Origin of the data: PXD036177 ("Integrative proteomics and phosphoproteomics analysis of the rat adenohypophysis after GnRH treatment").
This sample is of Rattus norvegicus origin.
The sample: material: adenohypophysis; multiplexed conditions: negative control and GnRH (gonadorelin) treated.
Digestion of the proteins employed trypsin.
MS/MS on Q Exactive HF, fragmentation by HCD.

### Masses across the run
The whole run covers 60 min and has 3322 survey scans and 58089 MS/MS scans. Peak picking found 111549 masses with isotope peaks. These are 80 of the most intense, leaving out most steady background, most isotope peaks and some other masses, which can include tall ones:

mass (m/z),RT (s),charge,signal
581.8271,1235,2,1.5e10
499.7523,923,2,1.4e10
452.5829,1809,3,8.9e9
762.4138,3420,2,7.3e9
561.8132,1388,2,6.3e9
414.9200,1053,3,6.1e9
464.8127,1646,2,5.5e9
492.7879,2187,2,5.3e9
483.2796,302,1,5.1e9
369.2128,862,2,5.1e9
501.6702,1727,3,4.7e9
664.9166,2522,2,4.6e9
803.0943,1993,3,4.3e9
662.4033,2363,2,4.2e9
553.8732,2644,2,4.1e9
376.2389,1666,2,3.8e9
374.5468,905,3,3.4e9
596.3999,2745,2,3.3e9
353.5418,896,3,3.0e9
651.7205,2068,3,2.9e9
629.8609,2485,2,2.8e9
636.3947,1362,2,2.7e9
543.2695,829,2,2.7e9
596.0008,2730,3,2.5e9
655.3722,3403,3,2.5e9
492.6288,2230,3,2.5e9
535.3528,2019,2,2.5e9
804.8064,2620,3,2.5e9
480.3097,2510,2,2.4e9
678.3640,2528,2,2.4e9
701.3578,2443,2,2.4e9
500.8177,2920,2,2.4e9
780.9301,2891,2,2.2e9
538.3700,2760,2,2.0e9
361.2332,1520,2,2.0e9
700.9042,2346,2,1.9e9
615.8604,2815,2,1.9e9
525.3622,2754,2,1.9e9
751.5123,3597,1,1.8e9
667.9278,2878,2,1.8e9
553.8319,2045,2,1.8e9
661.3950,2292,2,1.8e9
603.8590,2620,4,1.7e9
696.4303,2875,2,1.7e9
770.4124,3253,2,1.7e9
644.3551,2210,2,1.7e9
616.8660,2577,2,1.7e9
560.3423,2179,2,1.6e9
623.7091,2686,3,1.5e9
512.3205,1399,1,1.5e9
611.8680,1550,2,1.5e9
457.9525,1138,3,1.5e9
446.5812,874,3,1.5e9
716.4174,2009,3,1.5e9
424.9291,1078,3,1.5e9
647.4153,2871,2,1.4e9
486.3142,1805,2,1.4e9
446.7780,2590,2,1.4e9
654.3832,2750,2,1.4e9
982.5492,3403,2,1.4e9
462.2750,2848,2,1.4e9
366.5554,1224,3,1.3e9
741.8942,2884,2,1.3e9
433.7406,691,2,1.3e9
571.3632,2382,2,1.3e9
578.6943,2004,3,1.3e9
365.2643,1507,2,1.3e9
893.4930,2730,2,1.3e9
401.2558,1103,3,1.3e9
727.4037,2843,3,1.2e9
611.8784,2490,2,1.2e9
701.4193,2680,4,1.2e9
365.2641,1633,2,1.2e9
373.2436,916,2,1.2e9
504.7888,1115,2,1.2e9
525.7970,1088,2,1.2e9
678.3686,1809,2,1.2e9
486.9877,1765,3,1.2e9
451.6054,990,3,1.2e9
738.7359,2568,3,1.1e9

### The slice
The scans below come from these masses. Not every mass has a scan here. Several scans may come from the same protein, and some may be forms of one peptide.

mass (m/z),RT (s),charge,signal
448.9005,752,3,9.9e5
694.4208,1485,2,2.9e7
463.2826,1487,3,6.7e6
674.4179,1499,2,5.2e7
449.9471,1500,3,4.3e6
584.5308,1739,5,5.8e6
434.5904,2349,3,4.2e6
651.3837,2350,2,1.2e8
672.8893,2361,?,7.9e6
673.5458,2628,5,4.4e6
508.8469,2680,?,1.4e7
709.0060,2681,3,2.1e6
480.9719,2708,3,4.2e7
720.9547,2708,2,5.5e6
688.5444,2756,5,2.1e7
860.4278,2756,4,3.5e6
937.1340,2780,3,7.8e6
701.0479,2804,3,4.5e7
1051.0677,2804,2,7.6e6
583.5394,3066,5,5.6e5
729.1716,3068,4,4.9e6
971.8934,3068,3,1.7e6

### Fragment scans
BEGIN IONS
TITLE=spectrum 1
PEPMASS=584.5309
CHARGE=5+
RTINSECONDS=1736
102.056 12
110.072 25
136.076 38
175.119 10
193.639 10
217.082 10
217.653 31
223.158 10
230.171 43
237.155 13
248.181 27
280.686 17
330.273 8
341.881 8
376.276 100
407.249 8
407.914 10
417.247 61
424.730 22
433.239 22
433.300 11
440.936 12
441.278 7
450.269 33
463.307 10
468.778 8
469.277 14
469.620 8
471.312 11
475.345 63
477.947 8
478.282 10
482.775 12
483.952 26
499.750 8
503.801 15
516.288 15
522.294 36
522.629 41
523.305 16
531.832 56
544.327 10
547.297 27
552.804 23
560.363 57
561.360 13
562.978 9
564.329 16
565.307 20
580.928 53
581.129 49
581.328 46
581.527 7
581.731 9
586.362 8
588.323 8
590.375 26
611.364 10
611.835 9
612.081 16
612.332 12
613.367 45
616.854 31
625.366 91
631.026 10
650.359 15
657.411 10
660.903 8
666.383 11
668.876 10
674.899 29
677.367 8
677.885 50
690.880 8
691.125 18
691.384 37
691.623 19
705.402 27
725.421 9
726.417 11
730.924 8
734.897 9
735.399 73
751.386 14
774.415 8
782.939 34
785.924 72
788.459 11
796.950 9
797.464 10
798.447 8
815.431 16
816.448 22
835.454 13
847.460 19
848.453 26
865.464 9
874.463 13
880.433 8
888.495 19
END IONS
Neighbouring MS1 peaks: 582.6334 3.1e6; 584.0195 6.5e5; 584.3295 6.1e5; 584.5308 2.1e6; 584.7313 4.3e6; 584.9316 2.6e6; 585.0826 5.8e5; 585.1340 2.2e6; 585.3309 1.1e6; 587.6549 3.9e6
Peak labels: {"376.276": "y1 +K(tmt)", "475.345": "y2 +V", "590.375": "y3 +D", "705.402": "y4 +N(deam)", "531.832": "y5 2+ +K(tmt)", "613.367": "y6 2+ +Y", "677.885": "y7 2+ +E", "735.399": "y8 2+ +D", "785.924": "y9 2+ +T", "835.454": "y10 2+ +V", "193.639": "b1 2+ +(tmt)-R", "237.155": "b2 2+ +S", "407.249": "b5 2+ +PSR", "341.881": "b7 3+ +PL", "625.366": "b9 2+ +PE", "417.247": "b9 3+", "674.899": "b10 2+ +V", "450.269": "b10 3+", "725.421": "b11 2+ +T", "483.952": "b11 3+", "782.939": "b12 2+ +D", "522.294": "b12 3+", "847.460": "b13 2+ +E", "565.307": "b13 3+", "815.431": "b17 3+", "848.453": "b18 3+ +V", "668.876": "y7-H2O 2+", "503.801": "b7-NH3 2+", "616.854": "b9-NH3 2+", "666.383": "b10-NH3 2+", "774.415": "b12-NH3 2+", "580.928": "precursor-H2O 5+", "581.129": "precursor-NH3 5+", "217.082": "int TD", "588.323": "int K(tmt)N(deam)D", "751.386": "int YK(tmt)N(deam)D", "102.056": "immonium E", "136.076": "immonium Y", "230.171": "cleaved tag", "522.629": "b12 3+ M+1", "581.328": "precursor-NH3 5+ M+1", "581.527": "precursor-NH3 5+ M+2", "581.731": "precursor-NH3 5+ M+3"}
Suggested sequence: (tmt)-RSPSRPLPEVTDEYK(tmt)N(deam)DVK(tmt)
Estimated confidence: secure, 99%
Close rivals: none close
Source protein: Lupus La protein homolog (Ssb, P38656)

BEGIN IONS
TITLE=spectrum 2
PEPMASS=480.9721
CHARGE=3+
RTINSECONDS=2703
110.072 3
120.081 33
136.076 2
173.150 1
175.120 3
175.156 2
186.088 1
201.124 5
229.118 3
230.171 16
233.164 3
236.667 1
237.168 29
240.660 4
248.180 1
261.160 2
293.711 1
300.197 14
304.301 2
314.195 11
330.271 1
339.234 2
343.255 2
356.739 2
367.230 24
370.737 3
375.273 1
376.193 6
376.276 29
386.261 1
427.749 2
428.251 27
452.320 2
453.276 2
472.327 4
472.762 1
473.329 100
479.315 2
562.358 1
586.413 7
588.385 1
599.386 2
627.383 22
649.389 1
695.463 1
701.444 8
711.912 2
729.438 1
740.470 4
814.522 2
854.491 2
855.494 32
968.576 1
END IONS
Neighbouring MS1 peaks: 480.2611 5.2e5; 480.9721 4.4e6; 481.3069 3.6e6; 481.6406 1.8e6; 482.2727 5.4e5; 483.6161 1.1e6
Peak labels: {"376.276": "y1 +K(tmt)", "473.329": "y2 +P", "237.168": "y2 2+", "586.413": "y3 +L", "293.711": "y3 2+", "701.444": "y4 +D", "814.522": "y5 +L", "367.230": "b1 +(tmt)-H", "240.660": "b2 2+ +L", "627.383": "b3 +F", "314.195": "b3 2+", "740.470": "b4 +L", "370.737": "b4 2+", "855.494": "b5 +D", "428.251": "b5 2+", "968.576": "b6 +L", "339.234": "a1", "452.320": "a2", "599.386": "a3", "201.124": "int LD-CO", "229.118": "int LD", "233.164": "int LF-CO", "261.160": "int LF", "110.072": "immonium H", "120.081": "immonium F", "230.171": "cleaved tag"}
Suggested sequence: (tmt)-HLFLDLPK(tmt)
Estimated confidence: secure, 99%
Close rivals: none close
Source protein: Methionine--tRNA ligase, cytoplasmic (Mars1, D3Z941)

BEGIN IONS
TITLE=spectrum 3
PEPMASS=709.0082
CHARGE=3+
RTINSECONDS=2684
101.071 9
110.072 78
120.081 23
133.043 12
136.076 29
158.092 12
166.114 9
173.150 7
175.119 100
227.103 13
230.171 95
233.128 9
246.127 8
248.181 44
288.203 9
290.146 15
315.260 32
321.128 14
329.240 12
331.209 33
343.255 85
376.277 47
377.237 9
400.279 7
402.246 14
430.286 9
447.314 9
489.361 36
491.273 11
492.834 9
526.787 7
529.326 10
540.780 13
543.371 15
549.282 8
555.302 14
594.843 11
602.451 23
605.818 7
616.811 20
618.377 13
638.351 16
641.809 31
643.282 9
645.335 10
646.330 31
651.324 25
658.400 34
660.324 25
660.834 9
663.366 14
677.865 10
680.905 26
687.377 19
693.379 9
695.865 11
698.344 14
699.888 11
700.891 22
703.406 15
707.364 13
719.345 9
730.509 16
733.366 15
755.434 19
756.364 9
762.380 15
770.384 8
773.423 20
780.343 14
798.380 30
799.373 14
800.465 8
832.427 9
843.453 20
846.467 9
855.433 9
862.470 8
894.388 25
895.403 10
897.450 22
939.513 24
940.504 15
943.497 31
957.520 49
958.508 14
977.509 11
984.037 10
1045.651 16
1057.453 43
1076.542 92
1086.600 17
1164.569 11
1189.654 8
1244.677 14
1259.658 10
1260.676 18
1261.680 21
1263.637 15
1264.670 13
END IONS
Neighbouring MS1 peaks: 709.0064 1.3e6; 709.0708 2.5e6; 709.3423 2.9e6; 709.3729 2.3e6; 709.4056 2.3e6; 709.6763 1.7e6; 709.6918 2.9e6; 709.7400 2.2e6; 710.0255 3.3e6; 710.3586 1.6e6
Peak labels: {"175.119": "y1 +R", "290.146": "y2 +D", "643.282": "y5 +THD", "756.364": "y6 +L", "855.433": "y7 +V", "377.237": "b1 +(tmt)-F", "638.351": "b4 +FGG", "798.380": "b5 +C(cam)", "897.450": "b6 +V", "158.092": "y1-NH3", "1164.569": "y10-CH4SO", "1263.637": "y11-CH4SO", "770.384": "a5", "110.072": "immonium H", "120.081": "immonium F", "133.043": "immonium C(cam)", "230.171": "cleaved tag"}
Suggested sequence: (tmt)-FFGGC(cam)VPEM(ox)VLTHDDR
Estimated confidence: secure, 99%
Close rivals: none close
Source protein: Methionine--tRNA ligase, cytoplasmic (Mars1, D3Z941)
Probably co-isolated: (tmt)-LSLDGQNIYNAC(cam)C(cam)TLR [z=3] - y2 288.203, b2 430.286, b3 543.371, y4 549.282, b4 658.400, y7 894.388, b7 957.520, y8 1057.453

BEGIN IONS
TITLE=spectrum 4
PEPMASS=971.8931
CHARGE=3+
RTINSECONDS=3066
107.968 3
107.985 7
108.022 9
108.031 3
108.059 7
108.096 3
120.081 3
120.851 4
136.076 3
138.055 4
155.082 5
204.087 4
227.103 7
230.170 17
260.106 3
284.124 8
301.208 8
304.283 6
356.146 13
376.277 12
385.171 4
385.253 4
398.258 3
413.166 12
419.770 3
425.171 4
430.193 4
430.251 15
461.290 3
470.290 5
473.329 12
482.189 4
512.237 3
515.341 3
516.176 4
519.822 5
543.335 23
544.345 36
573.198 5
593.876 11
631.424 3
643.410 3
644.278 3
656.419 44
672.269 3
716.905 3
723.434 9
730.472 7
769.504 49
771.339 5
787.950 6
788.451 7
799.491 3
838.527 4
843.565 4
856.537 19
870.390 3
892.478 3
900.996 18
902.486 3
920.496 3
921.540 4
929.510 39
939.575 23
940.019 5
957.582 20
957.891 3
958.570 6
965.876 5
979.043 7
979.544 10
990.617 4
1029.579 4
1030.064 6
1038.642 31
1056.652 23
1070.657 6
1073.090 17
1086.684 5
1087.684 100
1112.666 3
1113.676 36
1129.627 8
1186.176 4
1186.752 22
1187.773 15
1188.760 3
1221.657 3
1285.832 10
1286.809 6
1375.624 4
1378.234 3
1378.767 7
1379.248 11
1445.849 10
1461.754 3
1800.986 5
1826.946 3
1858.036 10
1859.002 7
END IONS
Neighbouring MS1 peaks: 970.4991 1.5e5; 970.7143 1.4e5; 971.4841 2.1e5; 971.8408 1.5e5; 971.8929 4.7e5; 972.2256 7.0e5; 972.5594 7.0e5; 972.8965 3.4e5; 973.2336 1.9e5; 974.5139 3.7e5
Peak labels: {"376.277": "y1 +K(tmt)", "473.329": "y2 +P", "730.472": "y4 +TR", "843.565": "y5 +L", "1087.684": "y7 +PF", "544.345": "y7 2+", "1186.752": "y8 +V", "593.876": "y8 2+", "1285.832": "y9 +V", "643.410": "y9 2+", "1445.849": "y10 +C(cam)", "723.434": "y10 2+", "787.950": "y11 2+ +E", "1800.986": "y13 +PE", "900.996": "y13 2+", "929.510": "y14 2+ +G", "979.043": "y15 2+ +V", "1029.579": "y16 2+ +T", "1073.090": "y17 2+ +S", "1129.627": "y18 2+ +I", "1186.176": "y19 2+ +L", "301.208": "b1 +(tmt)-A", "430.251": "b2 +E", "543.335": "b3 +L", "656.419": "b4 +L", "769.504": "b5 +I", "856.537": "b6 +S", "957.582": "b7 +T", "1056.652": "b8 +V", "1113.676": "b9 +G", "1070.657": "y7-NH3", "892.478": "y13-NH3 2+", "920.496": "y14-H2O 2+", "838.527": "b6-H2O", "939.575": "b7-H2O", "1038.642": "b8-H2O", "515.341": "a3", "965.876": "precursor-H2O 3+", "155.082": "int GP", "227.103": "int PE", "260.106": "int C(cam)V", "284.124": "int GPE", "356.146": "int PEE", "413.166": "int GPEE", "516.176": "int PEEC(cam)", "120.081": "immonium F", "230.170": "cleaved tag", "788.451": "y11 2+ M+1", "979.544": "y15 2+ M+1"}
Suggested sequence: (tmt)-AELLISTVGPEEC(cam)VVPFLTRPK(tmt)
Estimated confidence: secure, 99%
Close rivals: none close
Source protein: Methionine--tRNA ligase, cytoplasmic (Mars1, D3Z941)

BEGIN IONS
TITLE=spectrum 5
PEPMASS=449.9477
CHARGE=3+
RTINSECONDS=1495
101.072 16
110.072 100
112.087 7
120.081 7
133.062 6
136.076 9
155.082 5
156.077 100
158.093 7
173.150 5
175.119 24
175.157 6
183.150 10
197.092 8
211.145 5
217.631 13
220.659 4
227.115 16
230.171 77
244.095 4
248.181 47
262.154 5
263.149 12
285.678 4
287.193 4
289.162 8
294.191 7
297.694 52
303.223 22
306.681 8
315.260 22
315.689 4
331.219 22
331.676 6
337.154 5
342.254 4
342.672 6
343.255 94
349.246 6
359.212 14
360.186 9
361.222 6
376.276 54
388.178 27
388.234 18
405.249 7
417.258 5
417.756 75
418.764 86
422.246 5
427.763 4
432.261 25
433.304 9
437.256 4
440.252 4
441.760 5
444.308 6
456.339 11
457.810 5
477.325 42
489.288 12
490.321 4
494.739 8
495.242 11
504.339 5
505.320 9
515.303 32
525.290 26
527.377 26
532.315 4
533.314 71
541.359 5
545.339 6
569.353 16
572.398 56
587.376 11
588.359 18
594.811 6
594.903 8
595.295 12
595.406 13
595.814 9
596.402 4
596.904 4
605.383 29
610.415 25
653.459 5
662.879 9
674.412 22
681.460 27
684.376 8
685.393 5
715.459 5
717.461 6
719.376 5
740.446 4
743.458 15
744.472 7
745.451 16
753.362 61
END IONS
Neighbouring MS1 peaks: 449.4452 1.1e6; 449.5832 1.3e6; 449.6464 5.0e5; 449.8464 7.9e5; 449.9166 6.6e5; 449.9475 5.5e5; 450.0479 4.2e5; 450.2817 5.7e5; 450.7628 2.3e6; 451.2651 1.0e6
Peak labels: {"376.276": "y1 +K(tmt)", "477.325": "y2 +T", "605.383": "y3 +Q", "331.219": "b1 +(tmt)-T", "533.314": "b3 +TT", "743.458": "b5 +PL", "587.376": "y3-H2O", "588.359": "y3-NH3", "294.191": "y3-H2O 2+", "515.303": "b3-H2O", "303.223": "a1", "505.320": "a3", "715.459": "a5", "101.072": "immonium Q", "230.171": "cleaved tag"}
Suggested sequence: (tmt)-TTTPLQTK(tmt)
Estimated confidence: secure, 99%
Close rivals: none close
Source protein: Methionine--tRNA ligase, cytoplasmic (Mars1, D3Z941)

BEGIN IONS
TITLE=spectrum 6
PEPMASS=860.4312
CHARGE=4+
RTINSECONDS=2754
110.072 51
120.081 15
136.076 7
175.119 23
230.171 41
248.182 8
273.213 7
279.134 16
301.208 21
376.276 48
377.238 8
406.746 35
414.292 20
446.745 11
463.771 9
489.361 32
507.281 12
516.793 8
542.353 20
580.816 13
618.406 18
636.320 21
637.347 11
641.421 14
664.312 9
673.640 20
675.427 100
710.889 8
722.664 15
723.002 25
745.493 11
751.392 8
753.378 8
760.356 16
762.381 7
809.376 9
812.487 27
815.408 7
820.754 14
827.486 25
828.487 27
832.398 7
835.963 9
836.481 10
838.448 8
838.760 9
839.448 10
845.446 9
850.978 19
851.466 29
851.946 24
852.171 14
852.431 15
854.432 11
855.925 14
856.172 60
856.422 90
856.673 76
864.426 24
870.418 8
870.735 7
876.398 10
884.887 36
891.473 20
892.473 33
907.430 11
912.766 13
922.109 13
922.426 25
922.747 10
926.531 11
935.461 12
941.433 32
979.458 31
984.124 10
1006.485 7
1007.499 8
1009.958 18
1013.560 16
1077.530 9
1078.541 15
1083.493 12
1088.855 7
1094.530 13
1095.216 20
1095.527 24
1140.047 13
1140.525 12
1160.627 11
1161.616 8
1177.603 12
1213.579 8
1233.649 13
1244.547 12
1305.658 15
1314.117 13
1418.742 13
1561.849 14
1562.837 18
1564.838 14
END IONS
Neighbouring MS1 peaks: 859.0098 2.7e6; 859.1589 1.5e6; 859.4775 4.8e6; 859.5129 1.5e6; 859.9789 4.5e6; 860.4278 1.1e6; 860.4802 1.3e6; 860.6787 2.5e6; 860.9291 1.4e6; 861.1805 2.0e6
Peak labels: {"376.276": "y1 +K(tmt)", "489.361": "y2 +I", "618.406": "y3 +E", "675.427": "y4 +G", "812.487": "y5 +H", "406.746": "y5 2+", "926.531": "y6 +N", "463.771": "y6 2+", "1013.560": "y7 +S", "507.281": "y7 2+", "1160.627": "y8 +F", "580.816": "y8 2+", "637.347": "y9 2+ +L", "710.889": "y10 2+ +F", "835.963": "y12 2+ +LH", "820.754": "y18 3+", "377.238": "b1 +(tmt)-F", "636.320": "b4 +SGD", "864.426": "b6 +LD", "979.458": "b7 +D", "884.887": "b13 2+", "941.433": "b14 2+ +L", "1009.958": "b15 2+ +H", "673.640": "b15 3+", "1083.493": "b16 2+ +F", "722.664": "b16 3+", "1140.047": "b17 2+ +L", "760.356": "b17 3+", "1213.579": "b18 2+ +F", "809.376": "b18 3+", "1314.117": "b20 2+ +SN", "876.398": "b20 3+", "922.109": "b21 3+ +H", "984.124": "b23 3+ +GE", "855.925": "precursor-H2O 4+", "856.172": "precursor-NH3 4+", "110.072": "immonium H", "120.081": "immonium F", "230.171": "cleaved tag", "723.002": "b16 3+ M+1", "856.422": "precursor-NH3 4+ M+1", "856.673": "precursor-NH3 4+ M+2"}
Suggested sequence: (tmt)-FSGDLDDQTC(cam)REDLHFLFSNHGEIK(tmt)
Estimated confidence: secure, 99%
Close rivals: none close
Source protein: a variant or close relative of Lupus La protein homolog (Ssb, P38656)

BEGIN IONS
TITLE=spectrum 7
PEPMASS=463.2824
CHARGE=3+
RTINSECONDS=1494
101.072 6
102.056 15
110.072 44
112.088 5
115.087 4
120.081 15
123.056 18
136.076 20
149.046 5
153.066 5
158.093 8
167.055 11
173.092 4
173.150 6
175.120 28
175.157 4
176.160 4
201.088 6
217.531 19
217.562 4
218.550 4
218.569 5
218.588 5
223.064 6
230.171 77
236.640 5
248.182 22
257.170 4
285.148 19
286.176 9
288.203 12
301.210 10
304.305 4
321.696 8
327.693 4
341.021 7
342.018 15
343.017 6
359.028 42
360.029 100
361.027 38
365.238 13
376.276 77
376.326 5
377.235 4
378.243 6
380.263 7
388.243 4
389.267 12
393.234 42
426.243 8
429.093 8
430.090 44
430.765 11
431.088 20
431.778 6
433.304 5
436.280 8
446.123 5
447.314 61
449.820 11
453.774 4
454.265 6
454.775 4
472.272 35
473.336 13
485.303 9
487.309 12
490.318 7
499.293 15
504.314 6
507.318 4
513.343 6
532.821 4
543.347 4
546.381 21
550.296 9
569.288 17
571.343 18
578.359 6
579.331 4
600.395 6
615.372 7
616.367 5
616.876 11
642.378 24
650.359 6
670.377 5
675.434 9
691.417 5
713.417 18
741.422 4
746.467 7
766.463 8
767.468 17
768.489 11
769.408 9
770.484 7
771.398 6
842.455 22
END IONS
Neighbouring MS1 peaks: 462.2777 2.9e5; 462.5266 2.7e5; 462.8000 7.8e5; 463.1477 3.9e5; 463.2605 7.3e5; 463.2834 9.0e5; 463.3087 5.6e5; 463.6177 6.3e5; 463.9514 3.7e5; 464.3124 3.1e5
Peak labels: {"376.276": "y1 +K(tmt)", "447.314": "y2 +A", "546.381": "y3 +V", "675.434": "y4 +E", "746.467": "y5 +A", "472.272": "b2 +(tmt)-NQ", "571.343": "b3 +V", "642.378": "b4 +A", "713.417": "b5 +A", "842.455": "b6 +E", "454.265": "b2-H2O", "543.347": "a3", "101.072": "immonium Q", "102.056": "immonium E", "230.171": "cleaved tag"}
Suggested sequence: (tmt)-NQVAAEVAK(tmt)
Estimated confidence: secure, 99%
Close rivals: none close
Source protein: Methionine--tRNA ligase, cytoplasmic (Mars1, D3Z941)

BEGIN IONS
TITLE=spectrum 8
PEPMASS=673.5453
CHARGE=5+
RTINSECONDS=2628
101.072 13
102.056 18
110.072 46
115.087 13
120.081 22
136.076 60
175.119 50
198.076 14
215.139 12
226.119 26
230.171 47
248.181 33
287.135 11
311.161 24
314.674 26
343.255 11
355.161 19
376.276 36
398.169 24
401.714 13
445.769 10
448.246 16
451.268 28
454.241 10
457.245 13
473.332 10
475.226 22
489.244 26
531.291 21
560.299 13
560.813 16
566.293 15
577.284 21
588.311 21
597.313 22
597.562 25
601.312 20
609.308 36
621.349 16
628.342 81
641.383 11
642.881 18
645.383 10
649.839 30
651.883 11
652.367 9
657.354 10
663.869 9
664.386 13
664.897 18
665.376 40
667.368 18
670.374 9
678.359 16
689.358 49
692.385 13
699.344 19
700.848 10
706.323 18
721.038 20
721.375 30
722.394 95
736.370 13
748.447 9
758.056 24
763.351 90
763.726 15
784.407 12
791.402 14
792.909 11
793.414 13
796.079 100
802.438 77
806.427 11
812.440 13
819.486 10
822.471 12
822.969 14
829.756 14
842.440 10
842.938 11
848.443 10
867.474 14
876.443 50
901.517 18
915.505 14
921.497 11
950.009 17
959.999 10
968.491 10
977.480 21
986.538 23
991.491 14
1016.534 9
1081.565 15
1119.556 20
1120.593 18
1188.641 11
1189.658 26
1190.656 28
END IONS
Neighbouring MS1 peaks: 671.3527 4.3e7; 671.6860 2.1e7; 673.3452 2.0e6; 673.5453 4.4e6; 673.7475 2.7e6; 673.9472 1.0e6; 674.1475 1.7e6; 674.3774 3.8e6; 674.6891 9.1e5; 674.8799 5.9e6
Peak labels: {"175.119": "y1 +R", "451.268": "y3 +IY", "566.293": "y4 +D", "401.714": "y6 2+ +HV", "915.505": "y7 +I", "986.538": "y8 +A", "822.471": "y11 2+ +K(tmt)YH", "959.999": "y13 2+ +C(cam)D", "1016.534": "y14 2+ +I", "721.038": "y15 3+ +E", "763.726": "y16 3+ +Q", "796.079": "y17 3+ +P", "829.756": "y18 3+ +T", "448.246": "b2 +(tmt)-AM(ox)", "577.284": "b3 +E", "706.323": "b4 +E", "763.351": "b5 +G", "876.443": "b6 +L", "977.480": "b7 +T", "784.407": "y6-H2O", "812.440": "b6-CH4SO", "848.443": "a6", "355.161": "int PQE", "101.072": "immonium Q", "102.056": "immonium E", "110.072": "immonium H", "136.076": "immonium Y", "230.171": "cleaved tag", "721.375": "y15 3+ M+1", "822.969": "y11 2+ M+1"}
Suggested sequence: (tmt)-AM(ox)EEGLTPQEIC(cam)DK(tmt)YHAIHVDIYR via the M+1 peak
Estimated confidence: secure, 98%
Close rivals: none close
Source protein: Methionine--tRNA ligase, cytoplasmic (Mars1, D3Z941)

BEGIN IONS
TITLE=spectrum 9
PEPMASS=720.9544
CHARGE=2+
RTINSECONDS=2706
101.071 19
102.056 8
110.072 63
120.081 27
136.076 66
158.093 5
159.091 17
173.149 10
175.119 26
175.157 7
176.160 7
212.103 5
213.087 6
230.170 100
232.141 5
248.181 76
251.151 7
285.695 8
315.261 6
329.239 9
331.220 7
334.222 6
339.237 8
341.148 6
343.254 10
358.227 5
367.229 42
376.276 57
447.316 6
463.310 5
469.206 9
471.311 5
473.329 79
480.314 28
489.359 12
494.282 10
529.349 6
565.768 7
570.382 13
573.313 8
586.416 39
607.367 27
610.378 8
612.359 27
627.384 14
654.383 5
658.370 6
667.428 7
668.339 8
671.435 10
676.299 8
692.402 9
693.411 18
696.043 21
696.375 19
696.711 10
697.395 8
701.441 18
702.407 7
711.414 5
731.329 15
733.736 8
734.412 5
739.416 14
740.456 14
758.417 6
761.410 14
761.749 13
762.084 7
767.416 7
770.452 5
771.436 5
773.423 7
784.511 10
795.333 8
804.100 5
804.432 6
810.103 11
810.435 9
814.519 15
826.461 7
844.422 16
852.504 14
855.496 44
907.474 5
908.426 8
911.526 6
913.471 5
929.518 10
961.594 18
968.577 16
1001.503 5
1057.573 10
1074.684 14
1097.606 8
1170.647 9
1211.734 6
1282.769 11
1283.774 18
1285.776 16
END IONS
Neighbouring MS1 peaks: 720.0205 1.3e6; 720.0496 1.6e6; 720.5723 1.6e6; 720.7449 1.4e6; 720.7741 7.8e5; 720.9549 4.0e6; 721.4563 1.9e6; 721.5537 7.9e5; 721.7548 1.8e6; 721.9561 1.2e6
Same neutral mass as scan 2, in a different charge state and at about the same time. Recurring here: scan 2's b3, b5, b6, y1, y2, y3, y4 and y5.
Peak labels: {"376.276": "y1 +K(tmt)", "473.329": "y2 +P", "586.416": "y3 +L", "701.441": "y4 +D", "814.519": "y5 +L", "961.594": "y6 +F", "1074.684": "y7 +L", "367.229": "b1 +(tmt)-H", "480.314": "b2 +L", "627.384": "b3 +F", "855.496": "b5 +LD", "968.577": "b6 +L", "339.237": "a1", "110.072": "immonium H", "120.081": "immonium F", "230.170": "cleaved tag"}
Suggested sequence: (tmt)-HLFLDLPK(tmt)
Estimated confidence: secure, 99%
Close rivals: none close
Source protein: Methionine--tRNA ligase, cytoplasmic (Mars1, D3Z941)
Probably co-isolated: (tmt)-QLETIDQLHLEYAK(tmt) [z=3] - y2 447.316, b2 471.311, y3 610.378, y4 739.416, y5 852.504, b6 929.518, b7 1057.573

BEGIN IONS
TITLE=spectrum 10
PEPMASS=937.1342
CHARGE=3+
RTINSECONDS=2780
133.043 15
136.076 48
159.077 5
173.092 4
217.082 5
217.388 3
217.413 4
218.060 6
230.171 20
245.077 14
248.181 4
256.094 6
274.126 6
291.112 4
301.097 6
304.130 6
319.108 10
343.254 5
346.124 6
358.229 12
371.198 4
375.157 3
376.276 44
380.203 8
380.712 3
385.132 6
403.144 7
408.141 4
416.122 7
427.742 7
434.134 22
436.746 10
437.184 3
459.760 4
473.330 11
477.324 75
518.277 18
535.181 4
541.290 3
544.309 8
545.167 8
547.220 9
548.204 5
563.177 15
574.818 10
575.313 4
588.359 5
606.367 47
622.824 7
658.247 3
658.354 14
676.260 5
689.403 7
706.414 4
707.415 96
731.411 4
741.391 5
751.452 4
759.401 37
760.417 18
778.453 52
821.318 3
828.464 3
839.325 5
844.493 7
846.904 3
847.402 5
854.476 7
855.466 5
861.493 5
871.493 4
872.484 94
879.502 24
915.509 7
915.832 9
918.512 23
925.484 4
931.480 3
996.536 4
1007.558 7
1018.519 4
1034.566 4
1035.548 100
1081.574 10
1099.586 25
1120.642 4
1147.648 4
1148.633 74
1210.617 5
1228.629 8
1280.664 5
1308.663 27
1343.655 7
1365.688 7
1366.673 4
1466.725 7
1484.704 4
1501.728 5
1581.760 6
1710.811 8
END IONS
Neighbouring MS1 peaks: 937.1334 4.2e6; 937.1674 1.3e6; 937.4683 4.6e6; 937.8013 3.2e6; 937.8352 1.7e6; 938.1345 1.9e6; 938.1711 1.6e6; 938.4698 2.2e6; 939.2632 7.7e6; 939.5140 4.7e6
Peak labels: {"376.276": "y1 +K(tmt)", "477.324": "y2 +T", "606.367": "y3 +E", "707.415": "y4 +T", "778.453": "y5 +A", "879.502": "y6 +T", "1099.586": "y8 +YG", "1228.629": "y9 +E", "1343.655": "y10 +D", "1501.728": "y12 +GT", "358.229": "b1 +(tmt)-Q", "544.309": "b2 +W", "658.354": "b3 +N", "759.401": "b4 +T", "872.484": "b5 +L", "1035.548": "b6 +Y", "1148.633": "b7 +L", "1308.663": "b8 +C(cam)", "1365.688": "b9 +G", "1466.725": "b10 +T", "1581.760": "b11 +D", "1710.811": "b12 +E", "588.359": "y3-H2O", "689.403": "y4-H2O", "861.493": "y6-H2O", "918.512": "y7-H2O", "459.760": "y7-H2O 2+", "1081.574": "y8-H2O", "541.290": "y8-H2O 2+", "1210.617": "y9-H2O", "1484.704": "y12-NH3", "741.391": "b4-H2O", "854.476": "b5-H2O", "1018.519": "b6-NH3", "844.493": "a5", "1007.558": "a6", "1120.642": "a7", "1280.664": "a8", "159.077": "int GT", "173.092": "int TA", "217.082": "int TD", "218.060": "int C(cam)G", "245.077": "int DE", "301.097": "int C(cam)GT-H2O", "319.108": "int C(cam)GT", "346.124": "int TDE", "403.144": "int GTDE", "408.141": "int DEY", "434.134": "int C(cam)GTD", "437.184": "int YLC(cam)", "133.043": "immonium C(cam)", "136.076": "immonium Y", "230.171": "cleaved tag"}
Suggested sequence: (tmt)-QWNTLYLC(cam)GTDEYGTATETK(tmt)
Estimated confidence: secure, 99%
Close rivals: none close
Source protein: Methionine--tRNA ligase, cytoplasmic (Mars1, D3Z941)

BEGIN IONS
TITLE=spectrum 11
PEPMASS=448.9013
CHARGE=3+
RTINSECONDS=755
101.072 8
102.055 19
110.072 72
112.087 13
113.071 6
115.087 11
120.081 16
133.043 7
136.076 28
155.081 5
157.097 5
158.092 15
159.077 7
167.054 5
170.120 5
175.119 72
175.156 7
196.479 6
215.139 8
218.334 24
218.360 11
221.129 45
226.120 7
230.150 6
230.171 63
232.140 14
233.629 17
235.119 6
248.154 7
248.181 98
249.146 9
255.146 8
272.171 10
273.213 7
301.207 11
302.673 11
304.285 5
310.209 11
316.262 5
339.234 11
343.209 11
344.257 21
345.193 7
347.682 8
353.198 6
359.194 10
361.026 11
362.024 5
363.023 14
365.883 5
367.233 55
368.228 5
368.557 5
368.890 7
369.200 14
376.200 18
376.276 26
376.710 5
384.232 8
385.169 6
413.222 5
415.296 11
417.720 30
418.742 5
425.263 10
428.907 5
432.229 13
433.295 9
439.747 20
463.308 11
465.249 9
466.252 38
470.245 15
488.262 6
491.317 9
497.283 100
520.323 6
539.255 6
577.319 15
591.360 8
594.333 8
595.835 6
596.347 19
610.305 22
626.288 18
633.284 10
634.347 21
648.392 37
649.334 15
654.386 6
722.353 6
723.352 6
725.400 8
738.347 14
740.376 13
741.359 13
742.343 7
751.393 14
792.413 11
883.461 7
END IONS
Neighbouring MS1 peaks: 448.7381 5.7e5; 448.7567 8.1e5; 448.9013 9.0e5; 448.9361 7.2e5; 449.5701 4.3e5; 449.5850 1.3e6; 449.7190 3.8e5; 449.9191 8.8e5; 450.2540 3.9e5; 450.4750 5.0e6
Peak labels: {"175.119": "y1 +R", "232.140": "y2 +G", "369.200": "y3 +H", "466.252": "y4 +P", "233.629": "y4 2+", "610.305": "y6 +GS", "301.207": "b1 +(tmt)-A", "577.319": "b3 +FE", "634.347": "b4 +G", "792.413": "b6 +TG", "158.092": "y1-NH3", "273.213": "a1", "102.055": "immonium E", "110.072": "immonium H", "112.087": "immonium R-NH3", "120.081": "immonium F", "230.171": "cleaved tag"}
Suggested sequence: (tmt)-AFEGTGSPHGR
Estimated confidence: secure, 99%
Close rivals: none close
Source protein: Protein phosphatase 1, regulatory subunit 13 like (Ppp1r13l, F1LW07)

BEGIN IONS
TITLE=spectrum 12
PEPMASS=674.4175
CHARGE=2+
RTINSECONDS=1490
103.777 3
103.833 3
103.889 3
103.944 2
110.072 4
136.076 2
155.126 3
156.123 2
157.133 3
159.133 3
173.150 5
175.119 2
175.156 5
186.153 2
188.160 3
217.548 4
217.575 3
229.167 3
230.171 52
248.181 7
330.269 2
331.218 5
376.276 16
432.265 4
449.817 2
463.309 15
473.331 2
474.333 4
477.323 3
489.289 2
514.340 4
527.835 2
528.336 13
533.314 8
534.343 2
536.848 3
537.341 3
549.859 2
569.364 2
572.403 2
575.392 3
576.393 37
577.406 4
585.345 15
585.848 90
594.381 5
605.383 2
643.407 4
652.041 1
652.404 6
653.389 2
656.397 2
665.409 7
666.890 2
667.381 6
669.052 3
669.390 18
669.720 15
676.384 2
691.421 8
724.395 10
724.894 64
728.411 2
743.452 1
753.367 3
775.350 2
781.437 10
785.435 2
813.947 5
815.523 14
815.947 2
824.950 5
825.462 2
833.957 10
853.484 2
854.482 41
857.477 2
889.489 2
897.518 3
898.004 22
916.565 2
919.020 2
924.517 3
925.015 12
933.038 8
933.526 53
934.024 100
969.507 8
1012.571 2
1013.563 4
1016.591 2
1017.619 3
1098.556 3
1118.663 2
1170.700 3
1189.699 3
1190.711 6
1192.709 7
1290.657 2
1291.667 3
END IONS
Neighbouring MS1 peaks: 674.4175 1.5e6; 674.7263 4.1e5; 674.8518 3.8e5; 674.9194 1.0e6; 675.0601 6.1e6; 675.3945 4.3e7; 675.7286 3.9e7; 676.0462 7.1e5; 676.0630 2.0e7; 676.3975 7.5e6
The same neutral mass as scan 5, in a different charge state and at about the same time. The peaks in common include scan 5's b1, b3, b5, y1, y2 and y3.
Peak labels: {"376.276": "y1 +K(tmt)", "477.323": "y2 +T", "605.383": "y3 +Q", "815.523": "y5 +PL", "916.565": "y6 +T", "1017.619": "y7 +T", "331.218": "b1 +(tmt)-T", "432.265": "b2 +T", "533.314": "b3 +T", "743.452": "b5 +PL", "854.482": "b6-NH3", "665.409": "precursor-H2O 2+", "230.171": "cleaved tag"}
Suggested sequence: (tmt)-TTTPLQTK(tmt)
Estimated confidence: probable, 90%
Close rivals: none close
Source protein: Methionine--tRNA ligase, cytoplasmic (Mars1, D3Z941)

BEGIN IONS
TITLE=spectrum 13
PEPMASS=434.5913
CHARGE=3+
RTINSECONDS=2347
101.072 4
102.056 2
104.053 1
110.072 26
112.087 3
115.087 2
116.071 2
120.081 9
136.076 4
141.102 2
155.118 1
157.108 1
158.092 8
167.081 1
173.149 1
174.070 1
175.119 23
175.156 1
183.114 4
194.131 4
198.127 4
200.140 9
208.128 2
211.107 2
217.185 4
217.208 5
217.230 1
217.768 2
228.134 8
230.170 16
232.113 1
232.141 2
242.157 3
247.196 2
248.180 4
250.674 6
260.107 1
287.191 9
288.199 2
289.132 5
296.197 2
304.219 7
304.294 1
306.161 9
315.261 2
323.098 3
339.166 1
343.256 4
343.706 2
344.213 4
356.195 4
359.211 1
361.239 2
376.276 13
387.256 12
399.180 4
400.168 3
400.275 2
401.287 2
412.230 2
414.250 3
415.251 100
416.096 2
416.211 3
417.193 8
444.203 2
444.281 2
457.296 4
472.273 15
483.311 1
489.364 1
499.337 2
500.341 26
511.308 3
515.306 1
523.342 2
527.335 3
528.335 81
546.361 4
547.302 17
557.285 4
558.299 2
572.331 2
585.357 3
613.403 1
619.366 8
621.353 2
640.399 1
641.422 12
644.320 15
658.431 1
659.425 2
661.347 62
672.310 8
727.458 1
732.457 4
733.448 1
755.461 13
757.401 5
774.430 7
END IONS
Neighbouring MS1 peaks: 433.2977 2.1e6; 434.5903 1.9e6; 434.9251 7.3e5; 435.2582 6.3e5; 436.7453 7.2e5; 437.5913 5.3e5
Peak labels: {"175.119": "y1 +R", "306.161": "y2 +M", "547.302": "y4 +IQ", "661.347": "y5 +N", "774.430": "y6 +L", "287.191": "b1 +(tmt)-G", "415.251": "b2 +Q", "528.335": "b3 +I", "641.422": "b4 +L", "755.461": "b5 +N", "157.108": "y1-H2O", "158.092": "y1-NH3", "289.132": "y2-NH3", "416.211": "y3-H2O", "417.193": "y3-NH3", "644.320": "y5-NH3", "757.401": "y6-NH3", "511.308": "b3-NH3", "387.256": "a2", "500.341": "a3", "200.140": "int LN-CO", "228.134": "int LN", "232.113": "int QM-CO", "260.107": "int QM", "356.195": "int NIQ", "101.072": "immonium Q", "104.053": "immonium M", "112.087": "immonium R-NH3", "230.170": "cleaved tag"}
Suggested sequence: (tmt)-GQILNIQMR
Estimated confidence: secure, 99%
Close rivals: none close
Source protein: Lupus La protein homolog (Ssb, P38656)

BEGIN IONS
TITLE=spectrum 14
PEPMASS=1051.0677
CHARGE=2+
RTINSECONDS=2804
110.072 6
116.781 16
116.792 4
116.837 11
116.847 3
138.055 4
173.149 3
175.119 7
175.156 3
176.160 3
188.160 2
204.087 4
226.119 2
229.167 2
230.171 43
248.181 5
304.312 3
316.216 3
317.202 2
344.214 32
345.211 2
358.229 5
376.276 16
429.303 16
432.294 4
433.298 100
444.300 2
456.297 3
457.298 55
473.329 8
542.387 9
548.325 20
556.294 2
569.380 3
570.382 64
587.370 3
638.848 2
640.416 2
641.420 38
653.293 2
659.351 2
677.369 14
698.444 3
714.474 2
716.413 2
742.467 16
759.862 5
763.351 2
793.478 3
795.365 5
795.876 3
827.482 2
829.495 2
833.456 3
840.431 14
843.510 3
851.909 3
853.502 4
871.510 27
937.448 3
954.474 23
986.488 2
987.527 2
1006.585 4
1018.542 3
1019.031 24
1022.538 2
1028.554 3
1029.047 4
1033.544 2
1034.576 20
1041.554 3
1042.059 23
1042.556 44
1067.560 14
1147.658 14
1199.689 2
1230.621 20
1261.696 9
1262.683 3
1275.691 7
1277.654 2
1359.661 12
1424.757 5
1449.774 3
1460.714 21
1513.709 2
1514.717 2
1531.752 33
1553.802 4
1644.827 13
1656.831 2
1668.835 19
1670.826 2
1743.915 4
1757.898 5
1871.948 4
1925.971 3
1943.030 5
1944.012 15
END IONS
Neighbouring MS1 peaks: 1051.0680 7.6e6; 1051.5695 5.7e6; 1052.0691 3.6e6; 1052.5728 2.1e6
Peak labels: {"376.276": "y1 +K(tmt)", "433.298": "y2 +G", "548.325": "y3 +D", "677.369": "y4 +E", "840.431": "y5 +Y", "954.474": "y6 +N", "1067.560": "y7 +L", "1230.621": "y8 +Y", "1359.661": "y9 +E", "1460.714": "y10 +T", "1531.752": "y11 +A", "1644.827": "y12 +I", "344.214": "b1 +(tmt)-N", "457.298": "b2 +L", "570.382": "b3 +I", "641.420": "b4 +A", "742.467": "b5 +T", "871.510": "b6 +E", "1034.576": "b7 +Y", "1147.658": "b8 +L", "1261.696": "b9 +N", "1424.757": "b10 +Y", "1553.802": "b11 +E", "1668.835": "b12 +D", "659.351": "y4-H2O", "937.448": "y6-NH3", "1514.717": "y11-NH3", "853.502": "b6-H2O", "316.216": "a1", "429.303": "a2", "542.387": "a3", "714.474": "a5", "843.510": "a6", "1006.585": "a7", "1042.059": "precursor-H2O 2+", "1042.556": "precursor-NH3 2+", "230.171": "cleaved tag"}
Suggested sequence: (tmt)-NLIATEYLNYEDGK(tmt)
Estimated confidence: secure, 99%
Close rivals: none close
Source protein: Methionine--tRNA ligase, cytoplasmic (Mars1, D3Z941)

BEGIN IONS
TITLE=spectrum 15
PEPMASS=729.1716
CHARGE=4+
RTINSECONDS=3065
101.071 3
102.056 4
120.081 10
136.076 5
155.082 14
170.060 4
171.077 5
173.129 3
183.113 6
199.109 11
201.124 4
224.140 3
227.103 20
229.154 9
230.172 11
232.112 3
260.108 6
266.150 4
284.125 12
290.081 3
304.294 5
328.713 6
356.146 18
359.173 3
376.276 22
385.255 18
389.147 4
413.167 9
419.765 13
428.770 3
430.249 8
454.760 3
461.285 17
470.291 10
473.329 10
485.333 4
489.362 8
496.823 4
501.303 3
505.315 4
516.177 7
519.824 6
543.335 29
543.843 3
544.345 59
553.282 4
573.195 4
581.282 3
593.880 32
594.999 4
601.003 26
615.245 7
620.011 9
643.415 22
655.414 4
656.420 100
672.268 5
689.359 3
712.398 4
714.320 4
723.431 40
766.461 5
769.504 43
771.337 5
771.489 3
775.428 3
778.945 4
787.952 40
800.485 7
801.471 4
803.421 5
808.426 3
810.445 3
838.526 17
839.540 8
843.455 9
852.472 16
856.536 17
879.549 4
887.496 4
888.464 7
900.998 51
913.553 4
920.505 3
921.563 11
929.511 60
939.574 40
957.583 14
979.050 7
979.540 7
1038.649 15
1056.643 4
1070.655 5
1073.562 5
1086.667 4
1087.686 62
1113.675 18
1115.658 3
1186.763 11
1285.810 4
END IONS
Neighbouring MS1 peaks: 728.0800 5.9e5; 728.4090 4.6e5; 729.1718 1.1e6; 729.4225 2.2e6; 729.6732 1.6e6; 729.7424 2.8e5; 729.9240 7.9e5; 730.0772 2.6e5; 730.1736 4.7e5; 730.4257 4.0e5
The same neutral mass as scan 4, in a different charge state and at about the same time. Recurring here: scan 4's y8, y8 2+, y9 2+, y10 2+, y11 2+, y13 2+, y14 2+ and y15 2+.
Peak labels: {"376.276": "y1 +K(tmt)", "473.329": "y2 +P", "1087.686": "y7", "544.345": "y7 2+", "1186.763": "y8 +V", "593.880": "y8 2+", "643.415": "y9 2+ +V", "723.431": "y10 2+ +C(cam)", "787.952": "y11 2+ +E", "852.472": "y12 2+ +E", "900.998": "y13 2+ +P", "601.003": "y13 3+", "929.511": "y14 2+ +G", "620.011": "y14 3+", "979.050": "y15 2+ +V", "430.249": "b2 +(tmt)-AE", "543.335": "b3 +L", "656.420": "b4 +L", "769.504": "b5 +I", "856.536": "b6 +S", "957.583": "b7 +T", "1056.643": "b8 +V", "1113.675": "b9 +G", "1070.655": "y7-NH3", "778.945": "y11-H2O 2+", "920.505": "y14-H2O 2+", "838.526": "b6-H2O", "939.574": "b7-H2O", "1038.649": "b8-H2O", "155.082": "int GP", "173.129": "int IS-CO", "183.113": "int IS-H2O", "199.109": "int PE-CO", "201.124": "int IS", "227.103": "int PE", "232.112": "int C(cam)V-CO", "260.108": "int C(cam)V", "284.125": "int GPE", "290.081": "int EC(cam)", "356.146": "int PEE", "359.173": "int C(cam)VV", "389.147": "int EC(cam)V", "413.167": "int GPEE", "516.177": "int PEEC(cam)", "615.245": "int PEEC(cam)V", "102.056": "immonium E", "120.081": "immonium F", "230.172": "cleaved tag"}
Suggested sequence: (tmt)-AELLISTVGPEEC(cam)VVPFLTRPK(tmt)
Estimated confidence: secure, 99%
Close rivals: none close
Source protein: Methionine--tRNA ligase, cytoplasmic (Mars1, D3Z941)

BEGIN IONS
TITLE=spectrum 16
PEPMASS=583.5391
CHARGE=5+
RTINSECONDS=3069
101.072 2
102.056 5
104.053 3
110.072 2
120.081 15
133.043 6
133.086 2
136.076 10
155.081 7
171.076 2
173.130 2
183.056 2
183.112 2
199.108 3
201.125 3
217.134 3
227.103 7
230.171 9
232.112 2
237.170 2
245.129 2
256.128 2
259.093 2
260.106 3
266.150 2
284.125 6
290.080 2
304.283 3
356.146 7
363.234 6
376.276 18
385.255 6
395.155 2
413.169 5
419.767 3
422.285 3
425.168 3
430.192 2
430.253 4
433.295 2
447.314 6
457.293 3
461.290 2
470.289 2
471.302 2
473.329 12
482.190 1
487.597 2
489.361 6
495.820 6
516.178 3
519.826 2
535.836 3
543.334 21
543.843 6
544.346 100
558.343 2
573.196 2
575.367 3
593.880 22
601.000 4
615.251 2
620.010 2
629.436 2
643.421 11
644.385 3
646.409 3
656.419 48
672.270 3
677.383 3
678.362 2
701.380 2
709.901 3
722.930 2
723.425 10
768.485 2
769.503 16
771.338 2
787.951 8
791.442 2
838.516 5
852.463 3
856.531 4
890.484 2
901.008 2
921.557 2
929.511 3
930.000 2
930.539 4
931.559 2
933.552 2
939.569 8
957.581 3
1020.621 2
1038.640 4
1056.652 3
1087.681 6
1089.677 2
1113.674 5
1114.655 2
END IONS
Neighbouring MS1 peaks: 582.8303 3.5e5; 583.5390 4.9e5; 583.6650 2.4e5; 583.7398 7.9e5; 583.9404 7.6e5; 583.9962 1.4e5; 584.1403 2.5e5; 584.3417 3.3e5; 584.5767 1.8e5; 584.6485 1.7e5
The same neutral mass as scan 4, in a different charge state and at about the same time. Shared peaks include scan 4's y7, y7 2+, y8 2+, y9 2+, y10 2+, y11 2+, y13 2+ and y14 2+.
Peak labels: {"376.276": "y1 +K(tmt)", "473.329": "y2 +P", "237.170": "y2 2+", "629.436": "y3 +R", "422.285": "y5 2+ +LT", "495.820": "y6 2+ +F", "1087.681": "y7 +P", "544.346": "y7 2+", "363.234": "y7 3+", "593.880": "y8 2+ +V", "643.421": "y9 2+ +V", "723.425": "y10 2+ +C(cam)", "787.951": "y11 2+ +E", "852.463": "y12 2+ +E", "901.008": "y13 2+ +P", "601.000": "y13 3+", "929.511": "y14 2+ +G", "620.010": "y14 3+", "430.253": "b2 +(tmt)-AE", "543.334": "b3 +L", "656.419": "b4 +L", "769.503": "b5 +I", "856.531": "b6 +S", "957.581": "b7 +T", "1056.652": "b8 +V", "1113.674": "b9 +G", "535.836": "y7-NH3 2+", "838.516": "b6-H2O", "939.569": "b7-H2O", "1038.640": "b8-H2O", "155.081": "int GP", "173.130": "int IS-CO", "183.112": "int IS-H2O", "199.108": "int PE-CO", "201.125": "int IS", "217.134": "int PF-CO", "227.103": "int PE", "232.112": "int C(cam)V-CO", "245.129": "int PF", "259.093": "int EE", "260.106": "int C(cam)V", "284.125": "int GPE", "290.080": "int EC(cam)", "356.146": "int PEE", "413.169": "int GPEE", "516.178": "int PEEC(cam)", "102.056": "immonium E", "120.081": "immonium F", "133.043": "immonium C(cam)", "230.171": "cleaved tag"}
Suggested sequence: (tmt)-AELLISTVGPEEC(cam)VVPFLTRPK(tmt)
Estimated confidence: secure, 99%
Close rivals: none close
Source protein: Methionine--tRNA ligase, cytoplasmic (Mars1, D3Z941)

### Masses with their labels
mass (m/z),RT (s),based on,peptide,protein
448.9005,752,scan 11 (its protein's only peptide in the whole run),(tmt)-AFEGTGSPHGR,Ppp1r13l (rests on one peptide)
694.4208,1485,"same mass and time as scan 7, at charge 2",(tmt)-NQVAAEVAK(tmt),Mars1
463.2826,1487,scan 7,(tmt)-NQVAAEVAK(tmt),Mars1
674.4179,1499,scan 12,(tmt)-TTTPLQTK(tmt),Mars1
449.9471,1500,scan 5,(tmt)-TTTPLQTK(tmt),Mars1
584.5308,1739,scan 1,(tmt)-RSPSRPLPEVTDEYK(tmt)N(deam)DVK(tmt),Ssb
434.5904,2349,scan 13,(tmt)-GQILNIQMR,Ssb
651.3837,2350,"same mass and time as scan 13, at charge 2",(tmt)-GQILNIQMR,Ssb
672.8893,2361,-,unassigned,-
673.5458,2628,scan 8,(tmt)-AM(ox)EEGLTPQEIC(cam)DK(tmt)YHAIHVDIYR via the M+1 peak,Mars1
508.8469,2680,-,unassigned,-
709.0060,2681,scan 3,(tmt)-FFGGC(cam)VPEM(ox)VLTHDDR,Mars1
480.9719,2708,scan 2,(tmt)-HLFLDLPK(tmt),Mars1
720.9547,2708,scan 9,(tmt)-HLFLDLPK(tmt),Mars1
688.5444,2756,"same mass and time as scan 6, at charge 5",(tmt)-FSGDLDDQTC(cam)REDLHFLFSNHGEIK(tmt),a variant or close relative of Ssb
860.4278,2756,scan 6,(tmt)-FSGDLDDQTC(cam)REDLHFLFSNHGEIK(tmt),a variant or close relative of Ssb
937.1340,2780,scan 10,(tmt)-QWNTLYLC(cam)GTDEYGTATETK(tmt),Mars1
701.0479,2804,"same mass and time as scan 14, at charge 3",(tmt)-NLIATEYLNYEDGK(tmt),Mars1
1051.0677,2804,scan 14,(tmt)-NLIATEYLNYEDGK(tmt),Mars1
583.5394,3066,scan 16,(tmt)-AELLISTVGPEEC(cam)VVPFLTRPK(tmt),Mars1
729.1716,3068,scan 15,(tmt)-AELLISTVGPEEC(cam)VVPFLTRPK(tmt),Mars1
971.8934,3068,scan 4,(tmt)-AELLISTVGPEEC(cam)VVPFLTRPK(tmt),Mars1

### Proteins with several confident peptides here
- Scans 1, 6 and 13: 3 peptides of Lupus La protein homolog (Ssb, P38656) or of its close relatives.
- Scans 2, 3, 4, 5, 7, 8, 9, 10, 12, 14, 15 and 16: 8 peptides of Methionine--tRNA ligase, cytoplasmic (Mars1, D3Z941). These scans cover residues 26-47, 304-347, 359-366, 451-458, 582-595, 666-681 and 869-877 of its 979 residues.